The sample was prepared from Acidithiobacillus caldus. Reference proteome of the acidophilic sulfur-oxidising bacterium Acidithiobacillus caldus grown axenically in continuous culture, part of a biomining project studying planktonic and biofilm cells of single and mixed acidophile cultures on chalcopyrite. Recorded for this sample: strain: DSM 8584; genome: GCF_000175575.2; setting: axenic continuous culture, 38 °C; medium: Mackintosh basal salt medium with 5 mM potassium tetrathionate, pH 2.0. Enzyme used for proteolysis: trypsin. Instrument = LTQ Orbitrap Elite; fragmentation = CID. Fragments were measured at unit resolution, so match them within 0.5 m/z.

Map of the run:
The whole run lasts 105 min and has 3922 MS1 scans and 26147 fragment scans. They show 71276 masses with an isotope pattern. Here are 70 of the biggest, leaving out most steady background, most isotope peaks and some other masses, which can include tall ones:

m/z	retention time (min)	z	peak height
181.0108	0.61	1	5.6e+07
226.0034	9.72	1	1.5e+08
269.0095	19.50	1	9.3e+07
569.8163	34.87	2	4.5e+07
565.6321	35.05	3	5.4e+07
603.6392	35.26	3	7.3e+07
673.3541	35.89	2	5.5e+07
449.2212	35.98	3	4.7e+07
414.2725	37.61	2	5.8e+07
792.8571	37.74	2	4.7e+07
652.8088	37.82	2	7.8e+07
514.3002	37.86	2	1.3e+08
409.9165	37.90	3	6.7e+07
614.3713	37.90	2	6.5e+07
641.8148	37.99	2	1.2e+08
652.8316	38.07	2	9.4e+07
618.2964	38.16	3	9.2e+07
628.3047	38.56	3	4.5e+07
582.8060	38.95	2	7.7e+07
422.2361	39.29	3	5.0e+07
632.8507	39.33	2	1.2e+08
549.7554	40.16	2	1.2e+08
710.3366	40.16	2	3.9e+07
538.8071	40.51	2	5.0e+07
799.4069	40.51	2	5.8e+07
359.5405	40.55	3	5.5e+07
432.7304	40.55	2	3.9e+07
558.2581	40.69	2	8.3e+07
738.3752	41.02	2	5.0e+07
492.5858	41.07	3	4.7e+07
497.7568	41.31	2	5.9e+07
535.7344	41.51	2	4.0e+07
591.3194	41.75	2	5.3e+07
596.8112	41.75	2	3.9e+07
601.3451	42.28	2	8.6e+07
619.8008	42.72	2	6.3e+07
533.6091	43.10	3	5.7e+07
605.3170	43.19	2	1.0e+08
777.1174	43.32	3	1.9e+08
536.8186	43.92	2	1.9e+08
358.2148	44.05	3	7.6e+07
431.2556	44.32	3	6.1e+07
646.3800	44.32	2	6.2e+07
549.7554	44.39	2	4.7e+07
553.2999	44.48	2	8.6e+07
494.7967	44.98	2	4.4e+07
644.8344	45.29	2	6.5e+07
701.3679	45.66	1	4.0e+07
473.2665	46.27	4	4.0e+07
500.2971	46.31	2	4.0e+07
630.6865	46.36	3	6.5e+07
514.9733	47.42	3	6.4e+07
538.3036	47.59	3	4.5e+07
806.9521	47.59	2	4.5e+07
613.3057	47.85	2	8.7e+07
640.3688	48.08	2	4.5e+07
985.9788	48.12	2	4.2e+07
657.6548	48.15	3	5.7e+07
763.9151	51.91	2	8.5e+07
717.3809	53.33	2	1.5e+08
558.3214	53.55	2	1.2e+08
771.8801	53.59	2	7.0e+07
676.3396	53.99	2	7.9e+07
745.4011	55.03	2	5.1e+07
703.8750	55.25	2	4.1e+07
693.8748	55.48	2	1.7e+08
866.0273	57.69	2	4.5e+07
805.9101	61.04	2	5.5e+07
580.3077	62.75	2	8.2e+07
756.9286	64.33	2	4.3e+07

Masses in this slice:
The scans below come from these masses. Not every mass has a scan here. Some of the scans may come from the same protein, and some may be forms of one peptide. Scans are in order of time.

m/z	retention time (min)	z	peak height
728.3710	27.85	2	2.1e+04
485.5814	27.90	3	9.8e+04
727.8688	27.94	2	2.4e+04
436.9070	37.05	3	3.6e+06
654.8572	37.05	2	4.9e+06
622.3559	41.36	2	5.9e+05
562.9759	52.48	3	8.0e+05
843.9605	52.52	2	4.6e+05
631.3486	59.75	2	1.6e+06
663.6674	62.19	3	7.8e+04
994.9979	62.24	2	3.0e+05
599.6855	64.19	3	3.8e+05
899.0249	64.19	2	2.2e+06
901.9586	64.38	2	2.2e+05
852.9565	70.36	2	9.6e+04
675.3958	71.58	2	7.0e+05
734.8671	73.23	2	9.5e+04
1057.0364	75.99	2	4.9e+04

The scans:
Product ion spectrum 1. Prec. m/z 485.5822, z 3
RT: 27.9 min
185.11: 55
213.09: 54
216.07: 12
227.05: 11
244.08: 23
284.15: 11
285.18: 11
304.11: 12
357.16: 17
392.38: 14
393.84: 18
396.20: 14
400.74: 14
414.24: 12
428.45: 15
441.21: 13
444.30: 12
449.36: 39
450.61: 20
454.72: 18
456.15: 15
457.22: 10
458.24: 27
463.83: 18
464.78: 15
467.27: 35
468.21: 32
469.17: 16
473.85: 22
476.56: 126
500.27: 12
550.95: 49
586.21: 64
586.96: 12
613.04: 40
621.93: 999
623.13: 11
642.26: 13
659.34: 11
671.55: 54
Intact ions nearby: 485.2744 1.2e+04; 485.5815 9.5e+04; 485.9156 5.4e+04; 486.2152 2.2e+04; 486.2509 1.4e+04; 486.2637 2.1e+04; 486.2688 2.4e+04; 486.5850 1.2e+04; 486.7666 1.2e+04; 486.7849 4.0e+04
Labelled peaks: {"y9 2+": 550.95, "y10 2+": 586.21, "y11 2+": 621.93, "y12 2+": 671.55, "b2": 213.09, "a2": 185.11}
Possible peptides: {"IVAATVEQSHDER": 0.99}

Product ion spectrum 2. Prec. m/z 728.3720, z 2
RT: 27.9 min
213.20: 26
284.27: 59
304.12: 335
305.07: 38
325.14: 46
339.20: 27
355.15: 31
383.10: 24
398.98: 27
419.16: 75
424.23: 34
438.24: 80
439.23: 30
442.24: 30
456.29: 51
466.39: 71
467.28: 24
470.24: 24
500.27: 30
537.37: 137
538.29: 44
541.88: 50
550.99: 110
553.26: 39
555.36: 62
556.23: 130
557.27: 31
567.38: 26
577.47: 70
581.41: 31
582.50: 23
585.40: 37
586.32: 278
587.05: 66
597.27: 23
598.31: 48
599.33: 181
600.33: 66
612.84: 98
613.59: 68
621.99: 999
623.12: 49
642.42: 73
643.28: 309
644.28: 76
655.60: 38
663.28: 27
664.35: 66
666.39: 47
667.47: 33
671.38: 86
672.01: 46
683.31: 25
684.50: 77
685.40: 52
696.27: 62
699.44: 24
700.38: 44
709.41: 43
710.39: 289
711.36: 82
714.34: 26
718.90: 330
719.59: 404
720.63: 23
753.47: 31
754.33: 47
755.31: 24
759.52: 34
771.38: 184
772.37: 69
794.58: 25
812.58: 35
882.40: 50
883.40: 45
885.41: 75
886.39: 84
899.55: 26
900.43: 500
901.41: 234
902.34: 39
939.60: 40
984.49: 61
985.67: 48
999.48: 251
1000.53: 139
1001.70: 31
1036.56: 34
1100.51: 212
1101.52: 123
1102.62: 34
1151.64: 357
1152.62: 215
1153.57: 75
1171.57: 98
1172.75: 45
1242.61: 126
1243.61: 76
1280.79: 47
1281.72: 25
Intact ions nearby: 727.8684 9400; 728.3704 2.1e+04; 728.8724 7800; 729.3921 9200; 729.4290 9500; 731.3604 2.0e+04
Labelled peaks: {"y2": 304.12, "y3": 419.16, "y4": 556.23, "y5": 643.28, "y6": 771.38, "y7": 900.43, "y8": 999.48, "y9": 1100.51, "y9 2+": 550.99, "y10": 1171.57, "y10 2+": 586.32, "y11": 1242.61, "y11 2+": 621.99, "y12 2+": 671.38, "b2": 213.20, "b3": 284.27, "b5": 456.29, "b6": 555.36, "b7": 684.50, "b8": 812.58, "b9": 899.55, "b10": 1036.56, "b11": 1151.64, "y6-NH3": 754.33, "y11-H2O 2+": 612.84, "b5-H2O": 438.24, "b6-H2O": 537.37, "b7-H2O": 666.39, "precursor-H2O 2+": 718.90, "b5-H2O iso1": 439.23, "y4 iso1": 557.27, "y5 iso1": 644.28, "y6-NH3 iso1": 755.31, "y6 iso1": 772.37, "y7 iso1": 901.41, "y8 iso1": 1000.53, "y9 iso1": 1101.52, "b11 iso1": 1152.62, "y10 iso1": 1172.75, "y11 iso1": 1243.61}
Possible peptides: {"IVAATVEQSHDER as its M+1 isotope": 0.99}

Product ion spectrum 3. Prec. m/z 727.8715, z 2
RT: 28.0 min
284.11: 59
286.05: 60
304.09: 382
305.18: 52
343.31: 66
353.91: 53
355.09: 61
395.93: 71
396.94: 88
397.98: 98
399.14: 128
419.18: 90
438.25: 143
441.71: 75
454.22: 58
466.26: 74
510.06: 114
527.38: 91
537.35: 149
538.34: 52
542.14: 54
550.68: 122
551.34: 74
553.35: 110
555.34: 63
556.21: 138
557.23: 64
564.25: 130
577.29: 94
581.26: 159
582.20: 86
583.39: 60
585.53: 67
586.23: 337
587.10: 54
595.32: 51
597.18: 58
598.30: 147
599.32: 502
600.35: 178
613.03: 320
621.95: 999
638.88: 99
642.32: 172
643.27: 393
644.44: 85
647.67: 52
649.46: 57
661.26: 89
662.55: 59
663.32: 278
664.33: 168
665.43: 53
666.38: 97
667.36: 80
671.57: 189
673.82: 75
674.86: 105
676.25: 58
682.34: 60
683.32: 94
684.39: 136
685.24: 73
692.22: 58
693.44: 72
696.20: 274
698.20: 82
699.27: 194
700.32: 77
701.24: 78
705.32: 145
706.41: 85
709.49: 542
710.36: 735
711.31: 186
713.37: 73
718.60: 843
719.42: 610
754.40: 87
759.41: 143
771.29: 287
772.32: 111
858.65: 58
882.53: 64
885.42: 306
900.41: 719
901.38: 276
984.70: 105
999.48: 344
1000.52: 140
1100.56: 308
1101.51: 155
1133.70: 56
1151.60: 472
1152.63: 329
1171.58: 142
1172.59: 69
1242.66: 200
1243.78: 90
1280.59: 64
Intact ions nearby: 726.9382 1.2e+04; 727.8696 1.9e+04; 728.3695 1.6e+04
Same neutral mass as scan 1, in a different charge state and at about the same time. The peaks in common include that scan's y9 2+, y10 2+, y11 2+ and y12 2+.
Labelled peaks: {"y2": 304.09, "y3": 419.18, "y4": 556.21, "y5": 643.27, "y6": 771.29, "y7": 900.41, "y8": 999.48, "y9": 1100.56, "y9 2+": 550.68, "y10": 1171.58, "y10 2+": 586.23, "y11": 1242.66, "y11 2+": 621.95, "y12 2+": 671.57, "b3": 284.11, "b6": 555.34, "b7": 684.39, "b11": 1151.60, "b12": 1280.59, "b5-H2O": 438.25, "b6-H2O": 537.35, "b7-H2O": 666.38, "b9-NH3": 882.53, "b11-H2O": 1133.70, "a6": 527.38, "precursor-H2O 2+": 718.60, "y4 iso1": 557.23, "y5 iso1": 644.44, "b7 iso1": 685.24, "y6 iso1": 772.32, "y7 iso1": 901.38, "y8 iso1": 1000.52, "y9 iso1": 1101.51, "b11 iso1": 1152.63, "y10 iso1": 1172.59, "y11 iso1": 1243.78}
Possible peptides: {"IVAATVEQSHDER": 0.99}

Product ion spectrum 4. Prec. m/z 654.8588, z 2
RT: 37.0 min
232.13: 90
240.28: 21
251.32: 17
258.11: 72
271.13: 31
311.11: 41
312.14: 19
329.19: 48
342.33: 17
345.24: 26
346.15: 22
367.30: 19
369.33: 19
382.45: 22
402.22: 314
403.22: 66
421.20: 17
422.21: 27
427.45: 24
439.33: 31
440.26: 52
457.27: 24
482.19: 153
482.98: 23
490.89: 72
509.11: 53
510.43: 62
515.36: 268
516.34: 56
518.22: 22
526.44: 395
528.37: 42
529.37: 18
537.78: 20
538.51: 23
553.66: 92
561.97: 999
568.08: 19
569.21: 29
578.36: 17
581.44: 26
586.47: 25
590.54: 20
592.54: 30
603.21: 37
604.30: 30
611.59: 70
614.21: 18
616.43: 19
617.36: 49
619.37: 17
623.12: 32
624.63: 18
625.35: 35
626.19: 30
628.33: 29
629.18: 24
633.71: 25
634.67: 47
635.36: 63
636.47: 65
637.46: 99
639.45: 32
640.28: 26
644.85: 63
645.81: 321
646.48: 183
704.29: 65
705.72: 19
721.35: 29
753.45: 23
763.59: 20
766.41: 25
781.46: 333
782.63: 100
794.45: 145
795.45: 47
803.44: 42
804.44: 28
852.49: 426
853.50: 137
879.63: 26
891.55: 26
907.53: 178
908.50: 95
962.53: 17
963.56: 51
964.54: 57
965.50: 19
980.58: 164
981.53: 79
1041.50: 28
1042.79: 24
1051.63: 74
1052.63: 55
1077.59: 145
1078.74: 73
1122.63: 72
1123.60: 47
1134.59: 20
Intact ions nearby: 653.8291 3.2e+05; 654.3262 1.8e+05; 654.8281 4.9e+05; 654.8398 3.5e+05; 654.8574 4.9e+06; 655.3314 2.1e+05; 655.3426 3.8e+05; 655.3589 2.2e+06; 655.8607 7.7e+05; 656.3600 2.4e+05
Labelled peaks: {"y2": 232.13, "y3": 345.24, "y4": 402.22, "y5": 515.36, "y7": 781.46, "y8": 852.49, "y9": 980.58, "y10": 1051.63, "y10 2+": 526.44, "y11": 1122.63, "y11 2+": 561.97, "b3": 258.11, "b4": 329.19, "b5": 457.27, "b6": 528.37, "b8": 794.45, "b9": 907.53, "b10": 964.54, "b11": 1077.59, "b12": 1134.59, "y6-NH3": 635.36, "y9-H2O": 962.53, "y9-NH3": 963.56, "b4-H2O": 311.11, "b5-H2O": 439.33, "b5-NH3": 440.26, "a8": 766.41, "precursor-H2O 2+": 645.81, "y4 iso1": 403.22, "y5 iso1": 516.34, "b6 iso1": 529.37, "y7 iso1": 782.63, "b8 iso1": 795.45, "y8 iso1": 853.50, "b9 iso1": 908.50, "b10 iso1": 965.50, "y9 iso1": 981.53, "y10 iso1": 1052.63, "b11 iso1": 1078.74, "y11 iso1": 1123.60}
Possible peptides: {"SVAAQAEHLGIGR": 0.99}

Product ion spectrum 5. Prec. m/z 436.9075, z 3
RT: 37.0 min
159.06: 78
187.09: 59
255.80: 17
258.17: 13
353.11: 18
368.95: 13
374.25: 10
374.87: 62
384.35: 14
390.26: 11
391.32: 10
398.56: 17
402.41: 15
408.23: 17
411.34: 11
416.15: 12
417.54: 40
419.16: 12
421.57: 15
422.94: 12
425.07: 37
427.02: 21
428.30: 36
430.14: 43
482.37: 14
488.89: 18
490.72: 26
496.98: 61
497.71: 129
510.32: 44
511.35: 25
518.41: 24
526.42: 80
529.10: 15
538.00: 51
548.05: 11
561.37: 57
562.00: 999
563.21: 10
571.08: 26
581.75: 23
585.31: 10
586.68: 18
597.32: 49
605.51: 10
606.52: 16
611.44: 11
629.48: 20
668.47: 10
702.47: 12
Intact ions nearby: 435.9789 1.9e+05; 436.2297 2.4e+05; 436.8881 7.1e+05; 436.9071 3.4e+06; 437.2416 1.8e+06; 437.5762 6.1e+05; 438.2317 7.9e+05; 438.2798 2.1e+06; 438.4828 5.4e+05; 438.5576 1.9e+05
Labelled peaks: {"y8 2+": 427.02, "y9 2+": 490.72, "y10 2+": 526.42, "y11 2+": 562.00, "b2": 187.09, "b6-H2O": 510.32, "a2": 159.06}
Possible peptides: {"SVAAQAEHLGIGR": 0.99}

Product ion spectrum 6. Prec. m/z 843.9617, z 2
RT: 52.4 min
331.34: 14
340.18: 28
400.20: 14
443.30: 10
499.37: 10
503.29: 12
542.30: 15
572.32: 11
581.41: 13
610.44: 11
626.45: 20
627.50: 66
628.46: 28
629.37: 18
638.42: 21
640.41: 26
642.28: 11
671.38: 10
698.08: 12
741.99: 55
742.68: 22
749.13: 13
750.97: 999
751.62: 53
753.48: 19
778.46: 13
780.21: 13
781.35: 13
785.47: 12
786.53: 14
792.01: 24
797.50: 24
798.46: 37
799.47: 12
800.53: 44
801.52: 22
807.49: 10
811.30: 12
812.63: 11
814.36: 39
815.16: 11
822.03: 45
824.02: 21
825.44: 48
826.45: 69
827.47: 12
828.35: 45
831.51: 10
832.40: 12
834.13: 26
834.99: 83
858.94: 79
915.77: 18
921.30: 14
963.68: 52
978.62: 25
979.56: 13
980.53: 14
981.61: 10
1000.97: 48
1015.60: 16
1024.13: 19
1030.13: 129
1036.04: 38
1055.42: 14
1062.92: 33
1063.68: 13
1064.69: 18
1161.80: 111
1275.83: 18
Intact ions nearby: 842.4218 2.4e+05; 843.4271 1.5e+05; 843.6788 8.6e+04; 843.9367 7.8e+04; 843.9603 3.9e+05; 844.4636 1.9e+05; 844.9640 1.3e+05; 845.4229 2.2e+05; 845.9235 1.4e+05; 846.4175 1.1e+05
Labelled peaks: {"y5": 640.41, "y8": 963.68, "y10": 1161.80, "y11 2+": 638.42, "y14 2+": 750.97, "y15 2+": 800.53, "precursor-H2O 2+": 834.99}
Possible peptides: {"SVPGANPTPLLHAWAR": 0.99}

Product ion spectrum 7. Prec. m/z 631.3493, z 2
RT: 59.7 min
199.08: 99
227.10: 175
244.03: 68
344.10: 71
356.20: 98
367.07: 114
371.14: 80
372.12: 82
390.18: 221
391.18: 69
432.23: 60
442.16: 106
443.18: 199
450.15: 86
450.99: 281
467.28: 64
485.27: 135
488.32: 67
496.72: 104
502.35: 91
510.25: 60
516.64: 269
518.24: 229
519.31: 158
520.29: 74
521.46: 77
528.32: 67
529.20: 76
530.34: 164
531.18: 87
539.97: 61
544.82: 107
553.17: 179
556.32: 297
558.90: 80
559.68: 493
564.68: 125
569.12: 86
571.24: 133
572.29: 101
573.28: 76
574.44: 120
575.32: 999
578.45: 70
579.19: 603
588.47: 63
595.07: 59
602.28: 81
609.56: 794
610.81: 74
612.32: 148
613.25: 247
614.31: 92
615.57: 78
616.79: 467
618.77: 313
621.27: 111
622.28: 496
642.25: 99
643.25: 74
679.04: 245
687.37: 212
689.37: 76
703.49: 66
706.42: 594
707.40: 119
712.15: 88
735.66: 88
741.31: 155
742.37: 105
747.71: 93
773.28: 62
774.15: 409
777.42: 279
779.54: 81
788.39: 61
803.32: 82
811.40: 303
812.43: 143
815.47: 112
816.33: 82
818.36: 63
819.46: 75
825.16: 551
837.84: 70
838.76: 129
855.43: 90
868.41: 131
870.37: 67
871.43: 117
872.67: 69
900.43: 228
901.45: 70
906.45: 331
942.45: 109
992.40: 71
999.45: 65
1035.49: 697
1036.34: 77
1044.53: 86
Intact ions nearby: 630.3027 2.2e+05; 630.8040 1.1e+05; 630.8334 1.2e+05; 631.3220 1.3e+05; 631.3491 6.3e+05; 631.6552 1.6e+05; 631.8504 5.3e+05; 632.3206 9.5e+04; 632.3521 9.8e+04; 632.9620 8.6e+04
Labelled peaks: {"y5": 575.32, "y6": 706.42, "y7": 777.42, "y8": 906.45, "y9": 1035.49, "y9 2+": 518.24, "b2": 227.10, "b3": 356.20, "b4": 485.27, "b5": 556.32, "b6": 687.37, "b9": 1044.53, "y6-NH3": 689.37, "b4-H2O": 467.28, "a2": 199.08, "a5": 528.32, "precursor-H2O 2+": 622.28, "y6 iso1": 707.40, "y9 iso1": 1036.34}
Possible peptides: {"ILEEAMPLFAK": 0.99}

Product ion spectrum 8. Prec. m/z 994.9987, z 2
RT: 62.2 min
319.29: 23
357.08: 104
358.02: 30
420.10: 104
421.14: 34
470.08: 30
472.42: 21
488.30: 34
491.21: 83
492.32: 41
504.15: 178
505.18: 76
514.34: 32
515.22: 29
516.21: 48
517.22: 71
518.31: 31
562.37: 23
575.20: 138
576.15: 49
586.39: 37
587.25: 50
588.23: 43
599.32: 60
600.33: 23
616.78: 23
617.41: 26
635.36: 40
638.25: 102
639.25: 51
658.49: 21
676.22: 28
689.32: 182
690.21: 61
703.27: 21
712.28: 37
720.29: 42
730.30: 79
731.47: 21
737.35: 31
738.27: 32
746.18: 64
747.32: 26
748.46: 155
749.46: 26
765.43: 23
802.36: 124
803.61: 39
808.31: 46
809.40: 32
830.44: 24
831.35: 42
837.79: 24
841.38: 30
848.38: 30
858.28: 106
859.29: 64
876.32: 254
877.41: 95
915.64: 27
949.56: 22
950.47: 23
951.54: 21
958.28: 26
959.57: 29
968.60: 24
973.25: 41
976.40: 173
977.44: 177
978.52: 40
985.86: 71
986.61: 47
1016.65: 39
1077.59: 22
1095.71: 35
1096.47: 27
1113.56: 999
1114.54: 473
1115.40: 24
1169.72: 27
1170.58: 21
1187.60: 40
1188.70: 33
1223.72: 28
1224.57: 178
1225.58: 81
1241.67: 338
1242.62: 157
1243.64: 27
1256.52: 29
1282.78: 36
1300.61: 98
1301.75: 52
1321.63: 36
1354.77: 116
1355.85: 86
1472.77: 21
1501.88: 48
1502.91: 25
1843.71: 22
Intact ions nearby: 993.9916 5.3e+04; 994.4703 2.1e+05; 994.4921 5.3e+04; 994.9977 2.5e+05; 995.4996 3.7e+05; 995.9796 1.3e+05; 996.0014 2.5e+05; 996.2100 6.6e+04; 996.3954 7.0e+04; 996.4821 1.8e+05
Labelled peaks: {"y5": 517.22, "y7": 689.32, "y8": 802.36, "y9": 915.64, "y10": 1016.65, "y11": 1113.56, "y12": 1241.67, "y13": 1354.77, "y14": 1501.88, "b7": 748.46, "b8": 876.32, "b11": 1187.60, "b12": 1300.61, "b14": 1472.77, "y12-H2O": 1223.72, "y12-NH3": 1224.57, "b5-H2O": 470.08, "b7-H2O": 730.30, "b8-H2O": 858.28, "a7": 720.29, "a8": 848.38, "y5 iso1": 518.31, "y7 iso1": 690.21, "b7-H2O iso1": 731.47, "b7 iso1": 749.46, "b8 iso1": 877.41, "y11 iso1": 1114.54, "b11 iso1": 1188.70, "y12-NH3 iso1": 1225.58, "y12 iso1": 1242.62, "b12 iso1": 1301.75, "y13 iso1": 1355.85, "y14 iso1": 1502.91}
Possible peptides: {"GEGDEFIQPTLIGDVEAAK": 0.99}

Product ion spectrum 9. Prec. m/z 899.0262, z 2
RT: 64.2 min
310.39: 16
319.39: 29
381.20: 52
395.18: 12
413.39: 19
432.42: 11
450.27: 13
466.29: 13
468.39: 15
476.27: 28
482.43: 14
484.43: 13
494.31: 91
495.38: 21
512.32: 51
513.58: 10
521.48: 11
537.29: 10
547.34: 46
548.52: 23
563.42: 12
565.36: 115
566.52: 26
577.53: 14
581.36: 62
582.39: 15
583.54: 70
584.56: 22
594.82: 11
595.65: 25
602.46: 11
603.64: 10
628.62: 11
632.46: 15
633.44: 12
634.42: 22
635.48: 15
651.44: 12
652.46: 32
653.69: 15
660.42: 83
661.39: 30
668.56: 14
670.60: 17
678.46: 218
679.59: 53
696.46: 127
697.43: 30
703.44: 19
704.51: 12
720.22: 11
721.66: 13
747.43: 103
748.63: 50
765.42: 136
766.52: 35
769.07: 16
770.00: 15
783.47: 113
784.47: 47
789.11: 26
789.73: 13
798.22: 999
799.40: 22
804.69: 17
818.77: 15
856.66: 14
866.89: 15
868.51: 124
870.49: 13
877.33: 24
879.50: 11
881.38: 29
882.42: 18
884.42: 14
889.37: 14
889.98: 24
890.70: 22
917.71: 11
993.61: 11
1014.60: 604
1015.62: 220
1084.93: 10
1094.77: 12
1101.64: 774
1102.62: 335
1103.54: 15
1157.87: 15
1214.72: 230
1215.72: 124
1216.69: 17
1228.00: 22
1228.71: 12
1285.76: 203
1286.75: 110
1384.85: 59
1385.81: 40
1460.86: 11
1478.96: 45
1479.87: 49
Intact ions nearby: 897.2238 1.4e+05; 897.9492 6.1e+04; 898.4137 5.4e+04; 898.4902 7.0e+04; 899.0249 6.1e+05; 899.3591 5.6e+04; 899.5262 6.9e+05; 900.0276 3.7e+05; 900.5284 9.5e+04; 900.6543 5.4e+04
Labelled peaks: {"y3": 319.39, "y10": 1014.60, "y11": 1101.64, "y12": 1214.72, "y13": 1285.76, "y14": 1384.85, "y16 2+": 798.22, "b5": 512.32, "b7": 696.46, "b8": 783.47, "b15": 1478.96, "y13-H2O 2+": 634.42, "y15-H2O": 1479.87, "y16-H2O 2+": 789.11, "b5-H2O": 494.31, "b6-H2O": 565.36, "b7-H2O": 678.46, "b8-H2O": 765.42, "precursor-H2O 2+": 889.98, "b5-H2O iso1": 495.38, "b6-H2O iso1": 566.52, "b7-H2O iso1": 679.59, "b7 iso1": 697.43, "b8-H2O iso1": 766.52, "b8 iso1": 784.47, "y10 iso1": 1015.62, "y11 iso1": 1102.62, "y12 iso1": 1215.72, "y13 iso1": 1286.75, "y14 iso1": 1385.81}
Possible peptides: {"TTPIVAISPLTAEAITAK": 0.99}

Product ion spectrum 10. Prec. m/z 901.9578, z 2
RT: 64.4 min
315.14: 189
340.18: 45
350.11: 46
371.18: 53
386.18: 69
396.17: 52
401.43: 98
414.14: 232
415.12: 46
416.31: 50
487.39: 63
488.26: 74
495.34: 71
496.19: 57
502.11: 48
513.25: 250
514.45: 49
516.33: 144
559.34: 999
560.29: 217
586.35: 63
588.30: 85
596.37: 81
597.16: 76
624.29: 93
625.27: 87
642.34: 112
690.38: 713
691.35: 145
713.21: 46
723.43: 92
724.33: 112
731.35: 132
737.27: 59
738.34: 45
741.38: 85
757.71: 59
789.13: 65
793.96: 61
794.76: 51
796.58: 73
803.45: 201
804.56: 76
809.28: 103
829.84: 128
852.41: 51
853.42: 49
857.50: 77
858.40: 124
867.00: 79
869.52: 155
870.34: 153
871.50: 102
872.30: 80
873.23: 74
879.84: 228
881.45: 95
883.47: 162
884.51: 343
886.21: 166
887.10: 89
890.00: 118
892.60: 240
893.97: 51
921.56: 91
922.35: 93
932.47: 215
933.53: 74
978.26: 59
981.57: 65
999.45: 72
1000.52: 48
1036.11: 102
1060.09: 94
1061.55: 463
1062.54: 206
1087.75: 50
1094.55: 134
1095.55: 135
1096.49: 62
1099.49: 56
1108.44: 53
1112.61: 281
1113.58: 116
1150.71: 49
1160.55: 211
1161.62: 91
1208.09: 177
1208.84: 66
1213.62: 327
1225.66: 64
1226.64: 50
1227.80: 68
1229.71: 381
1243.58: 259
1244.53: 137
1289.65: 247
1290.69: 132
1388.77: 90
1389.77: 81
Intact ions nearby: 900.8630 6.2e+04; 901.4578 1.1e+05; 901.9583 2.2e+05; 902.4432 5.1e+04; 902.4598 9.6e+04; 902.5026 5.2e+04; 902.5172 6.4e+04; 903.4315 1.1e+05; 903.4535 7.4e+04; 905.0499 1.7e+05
Labelled peaks: {"y5": 559.34, "y6": 690.38, "y7": 803.45, "y8": 932.47, "y9": 1061.55, "y10": 1160.55, "y11": 1289.65, "y12": 1388.77, "b4": 414.14, "b5": 513.25, "b6": 642.34, "b7": 741.38, "b9": 999.45, "b10": 1112.61, "b11": 1243.58, "b4-H2O": 396.17, "b5-H2O": 495.34, "b6-H2O": 624.29, "b7-H2O": 723.43, "b7-NH3": 724.33, "b8-H2O": 852.41, "b9-H2O": 981.57, "b10-H2O": 1094.55, "b10-NH3": 1095.55, "b11-H2O": 1225.66, "a4": 386.18, "precursor-H2O 2+": 892.60, "b4 iso1": 415.12, "b5 iso1": 514.45, "y5 iso1": 560.29, "y6 iso1": 691.35, "y7 iso1": 804.56, "y8 iso1": 933.53, "b9 iso1": 1000.52, "y9 iso1": 1062.54, "b10-NH3 iso1": 1096.49, "b10 iso1": 1113.58, "y10 iso1": 1161.62, "b11 iso1": 1244.53, "y11 iso1": 1290.69, "y12 iso1": 1389.77}
Possible peptides: {"ENGLVEVEEIMPISSR as its M+1 isotope": 0.99}

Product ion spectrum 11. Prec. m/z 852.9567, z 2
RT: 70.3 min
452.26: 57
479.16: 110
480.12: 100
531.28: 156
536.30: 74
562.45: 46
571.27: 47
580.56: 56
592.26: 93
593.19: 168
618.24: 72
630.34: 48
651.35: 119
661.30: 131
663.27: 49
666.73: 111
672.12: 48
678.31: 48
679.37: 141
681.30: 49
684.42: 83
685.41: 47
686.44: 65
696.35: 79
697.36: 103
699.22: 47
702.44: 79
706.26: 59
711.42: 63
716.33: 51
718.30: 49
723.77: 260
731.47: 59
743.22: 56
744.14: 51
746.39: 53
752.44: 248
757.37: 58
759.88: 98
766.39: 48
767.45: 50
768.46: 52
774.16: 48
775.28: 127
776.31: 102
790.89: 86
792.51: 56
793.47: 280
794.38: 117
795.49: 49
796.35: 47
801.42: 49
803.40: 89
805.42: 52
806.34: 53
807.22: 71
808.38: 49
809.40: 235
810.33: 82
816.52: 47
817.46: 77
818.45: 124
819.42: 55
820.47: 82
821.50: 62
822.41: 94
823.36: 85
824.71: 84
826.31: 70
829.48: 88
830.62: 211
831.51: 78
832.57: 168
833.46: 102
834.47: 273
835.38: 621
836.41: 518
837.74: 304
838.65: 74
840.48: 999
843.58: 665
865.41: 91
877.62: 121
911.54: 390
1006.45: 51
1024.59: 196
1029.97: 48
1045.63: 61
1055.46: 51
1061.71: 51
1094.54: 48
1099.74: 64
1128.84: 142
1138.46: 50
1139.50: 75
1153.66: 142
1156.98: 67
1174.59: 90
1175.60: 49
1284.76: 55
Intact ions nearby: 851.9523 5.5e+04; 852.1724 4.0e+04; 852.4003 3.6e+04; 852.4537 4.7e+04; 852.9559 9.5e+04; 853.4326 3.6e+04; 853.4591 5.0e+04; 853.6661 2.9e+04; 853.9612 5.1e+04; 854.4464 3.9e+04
Labelled peaks: {"y5": 531.28, "y6": 630.34, "y8": 840.48, "y9": 911.54, "y10": 1024.59, "y11": 1153.66, "y12": 1284.76, "b6": 681.30, "b7": 794.38, "b8": 865.41, "b11": 1174.59, "b6-H2O": 663.27, "a7": 766.39, "precursor-H2O 2+": 843.58, "b7 iso1": 795.49, "b11 iso1": 1175.60}
Possible peptides: {"LYGSMELAPLVGLADR": 0.99}

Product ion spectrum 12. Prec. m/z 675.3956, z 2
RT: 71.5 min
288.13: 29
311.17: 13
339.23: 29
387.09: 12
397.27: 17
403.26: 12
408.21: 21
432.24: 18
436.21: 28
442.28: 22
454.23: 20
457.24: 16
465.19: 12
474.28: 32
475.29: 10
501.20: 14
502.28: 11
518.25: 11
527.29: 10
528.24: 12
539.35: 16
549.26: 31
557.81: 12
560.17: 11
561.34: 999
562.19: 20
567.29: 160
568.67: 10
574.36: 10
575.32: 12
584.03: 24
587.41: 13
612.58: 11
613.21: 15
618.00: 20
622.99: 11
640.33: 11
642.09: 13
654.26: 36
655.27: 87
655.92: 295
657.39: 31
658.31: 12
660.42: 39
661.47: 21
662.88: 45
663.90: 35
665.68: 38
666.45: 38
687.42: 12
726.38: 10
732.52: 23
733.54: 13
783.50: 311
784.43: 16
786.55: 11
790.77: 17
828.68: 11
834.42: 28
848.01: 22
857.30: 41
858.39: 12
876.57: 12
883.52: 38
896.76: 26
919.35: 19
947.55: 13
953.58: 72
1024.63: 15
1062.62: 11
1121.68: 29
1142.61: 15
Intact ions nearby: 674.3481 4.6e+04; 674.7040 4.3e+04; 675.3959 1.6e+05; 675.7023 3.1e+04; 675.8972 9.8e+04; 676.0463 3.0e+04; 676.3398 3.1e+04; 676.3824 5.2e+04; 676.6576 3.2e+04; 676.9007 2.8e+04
Labelled peaks: {"y2": 288.13, "y4": 474.28, "y7": 783.50, "y9": 953.58, "y11": 1121.68, "y11 2+": 561.34, "b5": 454.23, "b6": 567.29, "b5-H2O": 436.21, "b6-H2O": 549.26, "y4 iso1": 475.29, "y7 iso1": 784.43}
Possible peptides: {"DLPAGLPVLADLR": 0.99}

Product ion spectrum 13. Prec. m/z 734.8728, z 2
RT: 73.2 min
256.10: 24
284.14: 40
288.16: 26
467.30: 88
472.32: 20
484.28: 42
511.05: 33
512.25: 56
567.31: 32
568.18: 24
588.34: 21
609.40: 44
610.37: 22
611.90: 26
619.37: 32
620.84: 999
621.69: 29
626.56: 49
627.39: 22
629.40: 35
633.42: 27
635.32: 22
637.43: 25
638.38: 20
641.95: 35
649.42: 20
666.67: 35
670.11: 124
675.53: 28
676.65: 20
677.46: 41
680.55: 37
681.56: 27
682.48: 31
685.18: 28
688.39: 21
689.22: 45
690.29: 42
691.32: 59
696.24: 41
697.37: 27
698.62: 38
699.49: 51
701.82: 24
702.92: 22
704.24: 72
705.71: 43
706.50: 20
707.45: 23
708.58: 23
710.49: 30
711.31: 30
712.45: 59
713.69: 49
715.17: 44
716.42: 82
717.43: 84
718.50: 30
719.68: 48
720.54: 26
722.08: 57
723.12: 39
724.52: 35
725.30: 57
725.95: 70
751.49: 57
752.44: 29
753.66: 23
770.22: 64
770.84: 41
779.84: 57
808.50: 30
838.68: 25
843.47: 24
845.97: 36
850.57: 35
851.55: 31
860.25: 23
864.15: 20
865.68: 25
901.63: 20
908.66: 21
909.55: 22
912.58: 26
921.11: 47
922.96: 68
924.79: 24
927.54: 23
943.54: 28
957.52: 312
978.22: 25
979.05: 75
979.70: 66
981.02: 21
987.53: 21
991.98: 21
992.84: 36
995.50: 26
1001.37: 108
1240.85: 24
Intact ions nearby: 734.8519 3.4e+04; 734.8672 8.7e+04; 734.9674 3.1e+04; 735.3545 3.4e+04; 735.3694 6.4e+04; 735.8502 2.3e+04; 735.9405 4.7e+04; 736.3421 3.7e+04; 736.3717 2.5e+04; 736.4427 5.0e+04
Labelled peaks: nothing assigned
Possible peptides: unknown

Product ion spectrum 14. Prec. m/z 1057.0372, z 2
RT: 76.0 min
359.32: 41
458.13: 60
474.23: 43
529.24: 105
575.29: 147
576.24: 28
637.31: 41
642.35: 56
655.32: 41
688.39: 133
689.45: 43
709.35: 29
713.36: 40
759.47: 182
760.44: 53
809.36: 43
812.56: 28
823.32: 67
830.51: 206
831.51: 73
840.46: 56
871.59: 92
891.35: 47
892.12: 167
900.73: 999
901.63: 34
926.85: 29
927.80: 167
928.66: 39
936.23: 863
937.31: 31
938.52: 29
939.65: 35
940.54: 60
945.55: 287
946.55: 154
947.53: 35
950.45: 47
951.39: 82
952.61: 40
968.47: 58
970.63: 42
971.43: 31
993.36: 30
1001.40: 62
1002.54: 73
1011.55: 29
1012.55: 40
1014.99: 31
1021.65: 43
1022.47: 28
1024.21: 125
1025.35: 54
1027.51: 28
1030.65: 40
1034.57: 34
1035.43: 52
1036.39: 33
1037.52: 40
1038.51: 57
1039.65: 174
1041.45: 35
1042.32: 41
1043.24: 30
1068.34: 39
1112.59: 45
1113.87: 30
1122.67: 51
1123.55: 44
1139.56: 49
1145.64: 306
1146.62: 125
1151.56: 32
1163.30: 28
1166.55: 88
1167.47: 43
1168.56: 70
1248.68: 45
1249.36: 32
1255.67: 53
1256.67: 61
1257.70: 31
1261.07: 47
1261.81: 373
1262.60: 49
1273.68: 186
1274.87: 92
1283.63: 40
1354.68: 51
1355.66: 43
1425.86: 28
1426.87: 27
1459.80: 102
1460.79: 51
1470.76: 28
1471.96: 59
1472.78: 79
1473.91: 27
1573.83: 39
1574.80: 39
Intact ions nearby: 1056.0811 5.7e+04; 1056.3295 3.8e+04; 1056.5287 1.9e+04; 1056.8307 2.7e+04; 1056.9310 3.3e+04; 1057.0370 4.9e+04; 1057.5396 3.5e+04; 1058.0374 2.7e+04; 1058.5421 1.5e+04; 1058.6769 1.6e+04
Labelled peaks: {"y3": 359.32, "y4": 474.23, "y5": 575.29, "y6": 688.39, "y7": 759.47, "y8": 830.51, "y9": 945.55, "y11": 1145.64, "y12": 1273.68, "y13": 1459.80, "y14": 1573.83, "y16 2+": 900.73, "y17 2+": 936.23, "b7": 840.46, "b8": 968.47, "b10": 1168.56, "b11": 1283.63, "b12": 1354.68, "y12-NH3": 1256.67, "b6-NH3": 637.31, "b7-NH3": 823.32, "b8-H2O": 950.45, "b8-NH3": 951.39, "b9-H2O": 1037.52, "b9-NH3": 1038.51, "b10-NH3": 1151.56, "a8": 940.54, "a9": 1027.51, "y5 iso1": 576.24, "y6 iso1": 689.45, "y7 iso1": 760.44, "y8 iso1": 831.51, "y9 iso1": 946.55, "y11 iso1": 1146.62, "y12-NH3 iso1": 1257.70, "y12 iso1": 1274.87, "b12 iso1": 1355.66, "y13 iso1": 1460.79, "y14 iso1": 1574.80}
Possible peptides: {"IEAPENWQSLDAALTDLAR": 0.99}

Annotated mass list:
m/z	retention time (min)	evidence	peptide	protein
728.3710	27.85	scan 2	IVAATVEQSHDER as its M+1 isotope	proS
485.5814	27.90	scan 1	IVAATVEQSHDER	proS
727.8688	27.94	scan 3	IVAATVEQSHDER	proS
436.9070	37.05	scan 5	SVAAQAEHLGIGR	proS
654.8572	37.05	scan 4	SVAAQAEHLGIGR	proS
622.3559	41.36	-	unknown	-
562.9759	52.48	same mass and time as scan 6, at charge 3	SVPGANPTPLLHAWAR	Uroporphyrinogen-III synthase (A0A1E7YN29)
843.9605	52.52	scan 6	SVPGANPTPLLHAWAR	Uroporphyrinogen-III synthase (A0A1E7YN29)
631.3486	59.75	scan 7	ILEEAMPLFAK	hisG
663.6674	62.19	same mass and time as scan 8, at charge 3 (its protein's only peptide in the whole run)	GEGDEFIQPTLIGDVEAAK	2,3-bisphosphoglycerate-independent phosphoglycerate mutase (A0A1E7YXC0) (rests on one peptide)
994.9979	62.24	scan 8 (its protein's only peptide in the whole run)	GEGDEFIQPTLIGDVEAAK	2,3-bisphosphoglycerate-independent phosphoglycerate mutase (A0A1E7YXC0) (rests on one peptide)
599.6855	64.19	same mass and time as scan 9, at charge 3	TTPIVAISPLTAEAITAK	Uroporphyrinogen-III synthase (A0A1E7YN29)
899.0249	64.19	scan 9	TTPIVAISPLTAEAITAK	Uroporphyrinogen-III synthase (A0A1E7YN29)
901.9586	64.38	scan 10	ENGLVEVEEIMPISSR as its M+1 isotope	hisG
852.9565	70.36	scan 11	LYGSMELAPLVGLADR	hisG
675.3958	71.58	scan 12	DLPAGLPVLADLR	proS
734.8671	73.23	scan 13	unknown	-
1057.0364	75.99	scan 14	IEAPENWQSLDAALTDLAR	Uroporphyrinogen-III synthase (A0A1E7YN29)

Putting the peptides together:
- Scans 1, 2, 3, 4, 5 and 12: 3 peptides of Proline--tRNA ligase (proS, A0A1E7YPT6). These scans cover residues 265-277, 340-352 and 453-465 of its 572 residues.
- Scans 6, 9 and 14: 3 peptides of Uroporphyrinogen-III synthase (BAE27_07200, A0A1E7YN29). These scans cover residues 41-59, 167-182 and 213-230 of its 262 residues.
- Scans 7, 10 and 11: 3 peptides of ATP phosphoribosyltransferase (hisG, A0A1E7YMH4). These scans cover residues 14-24, 144-159 and 172-187 of its 215 residues.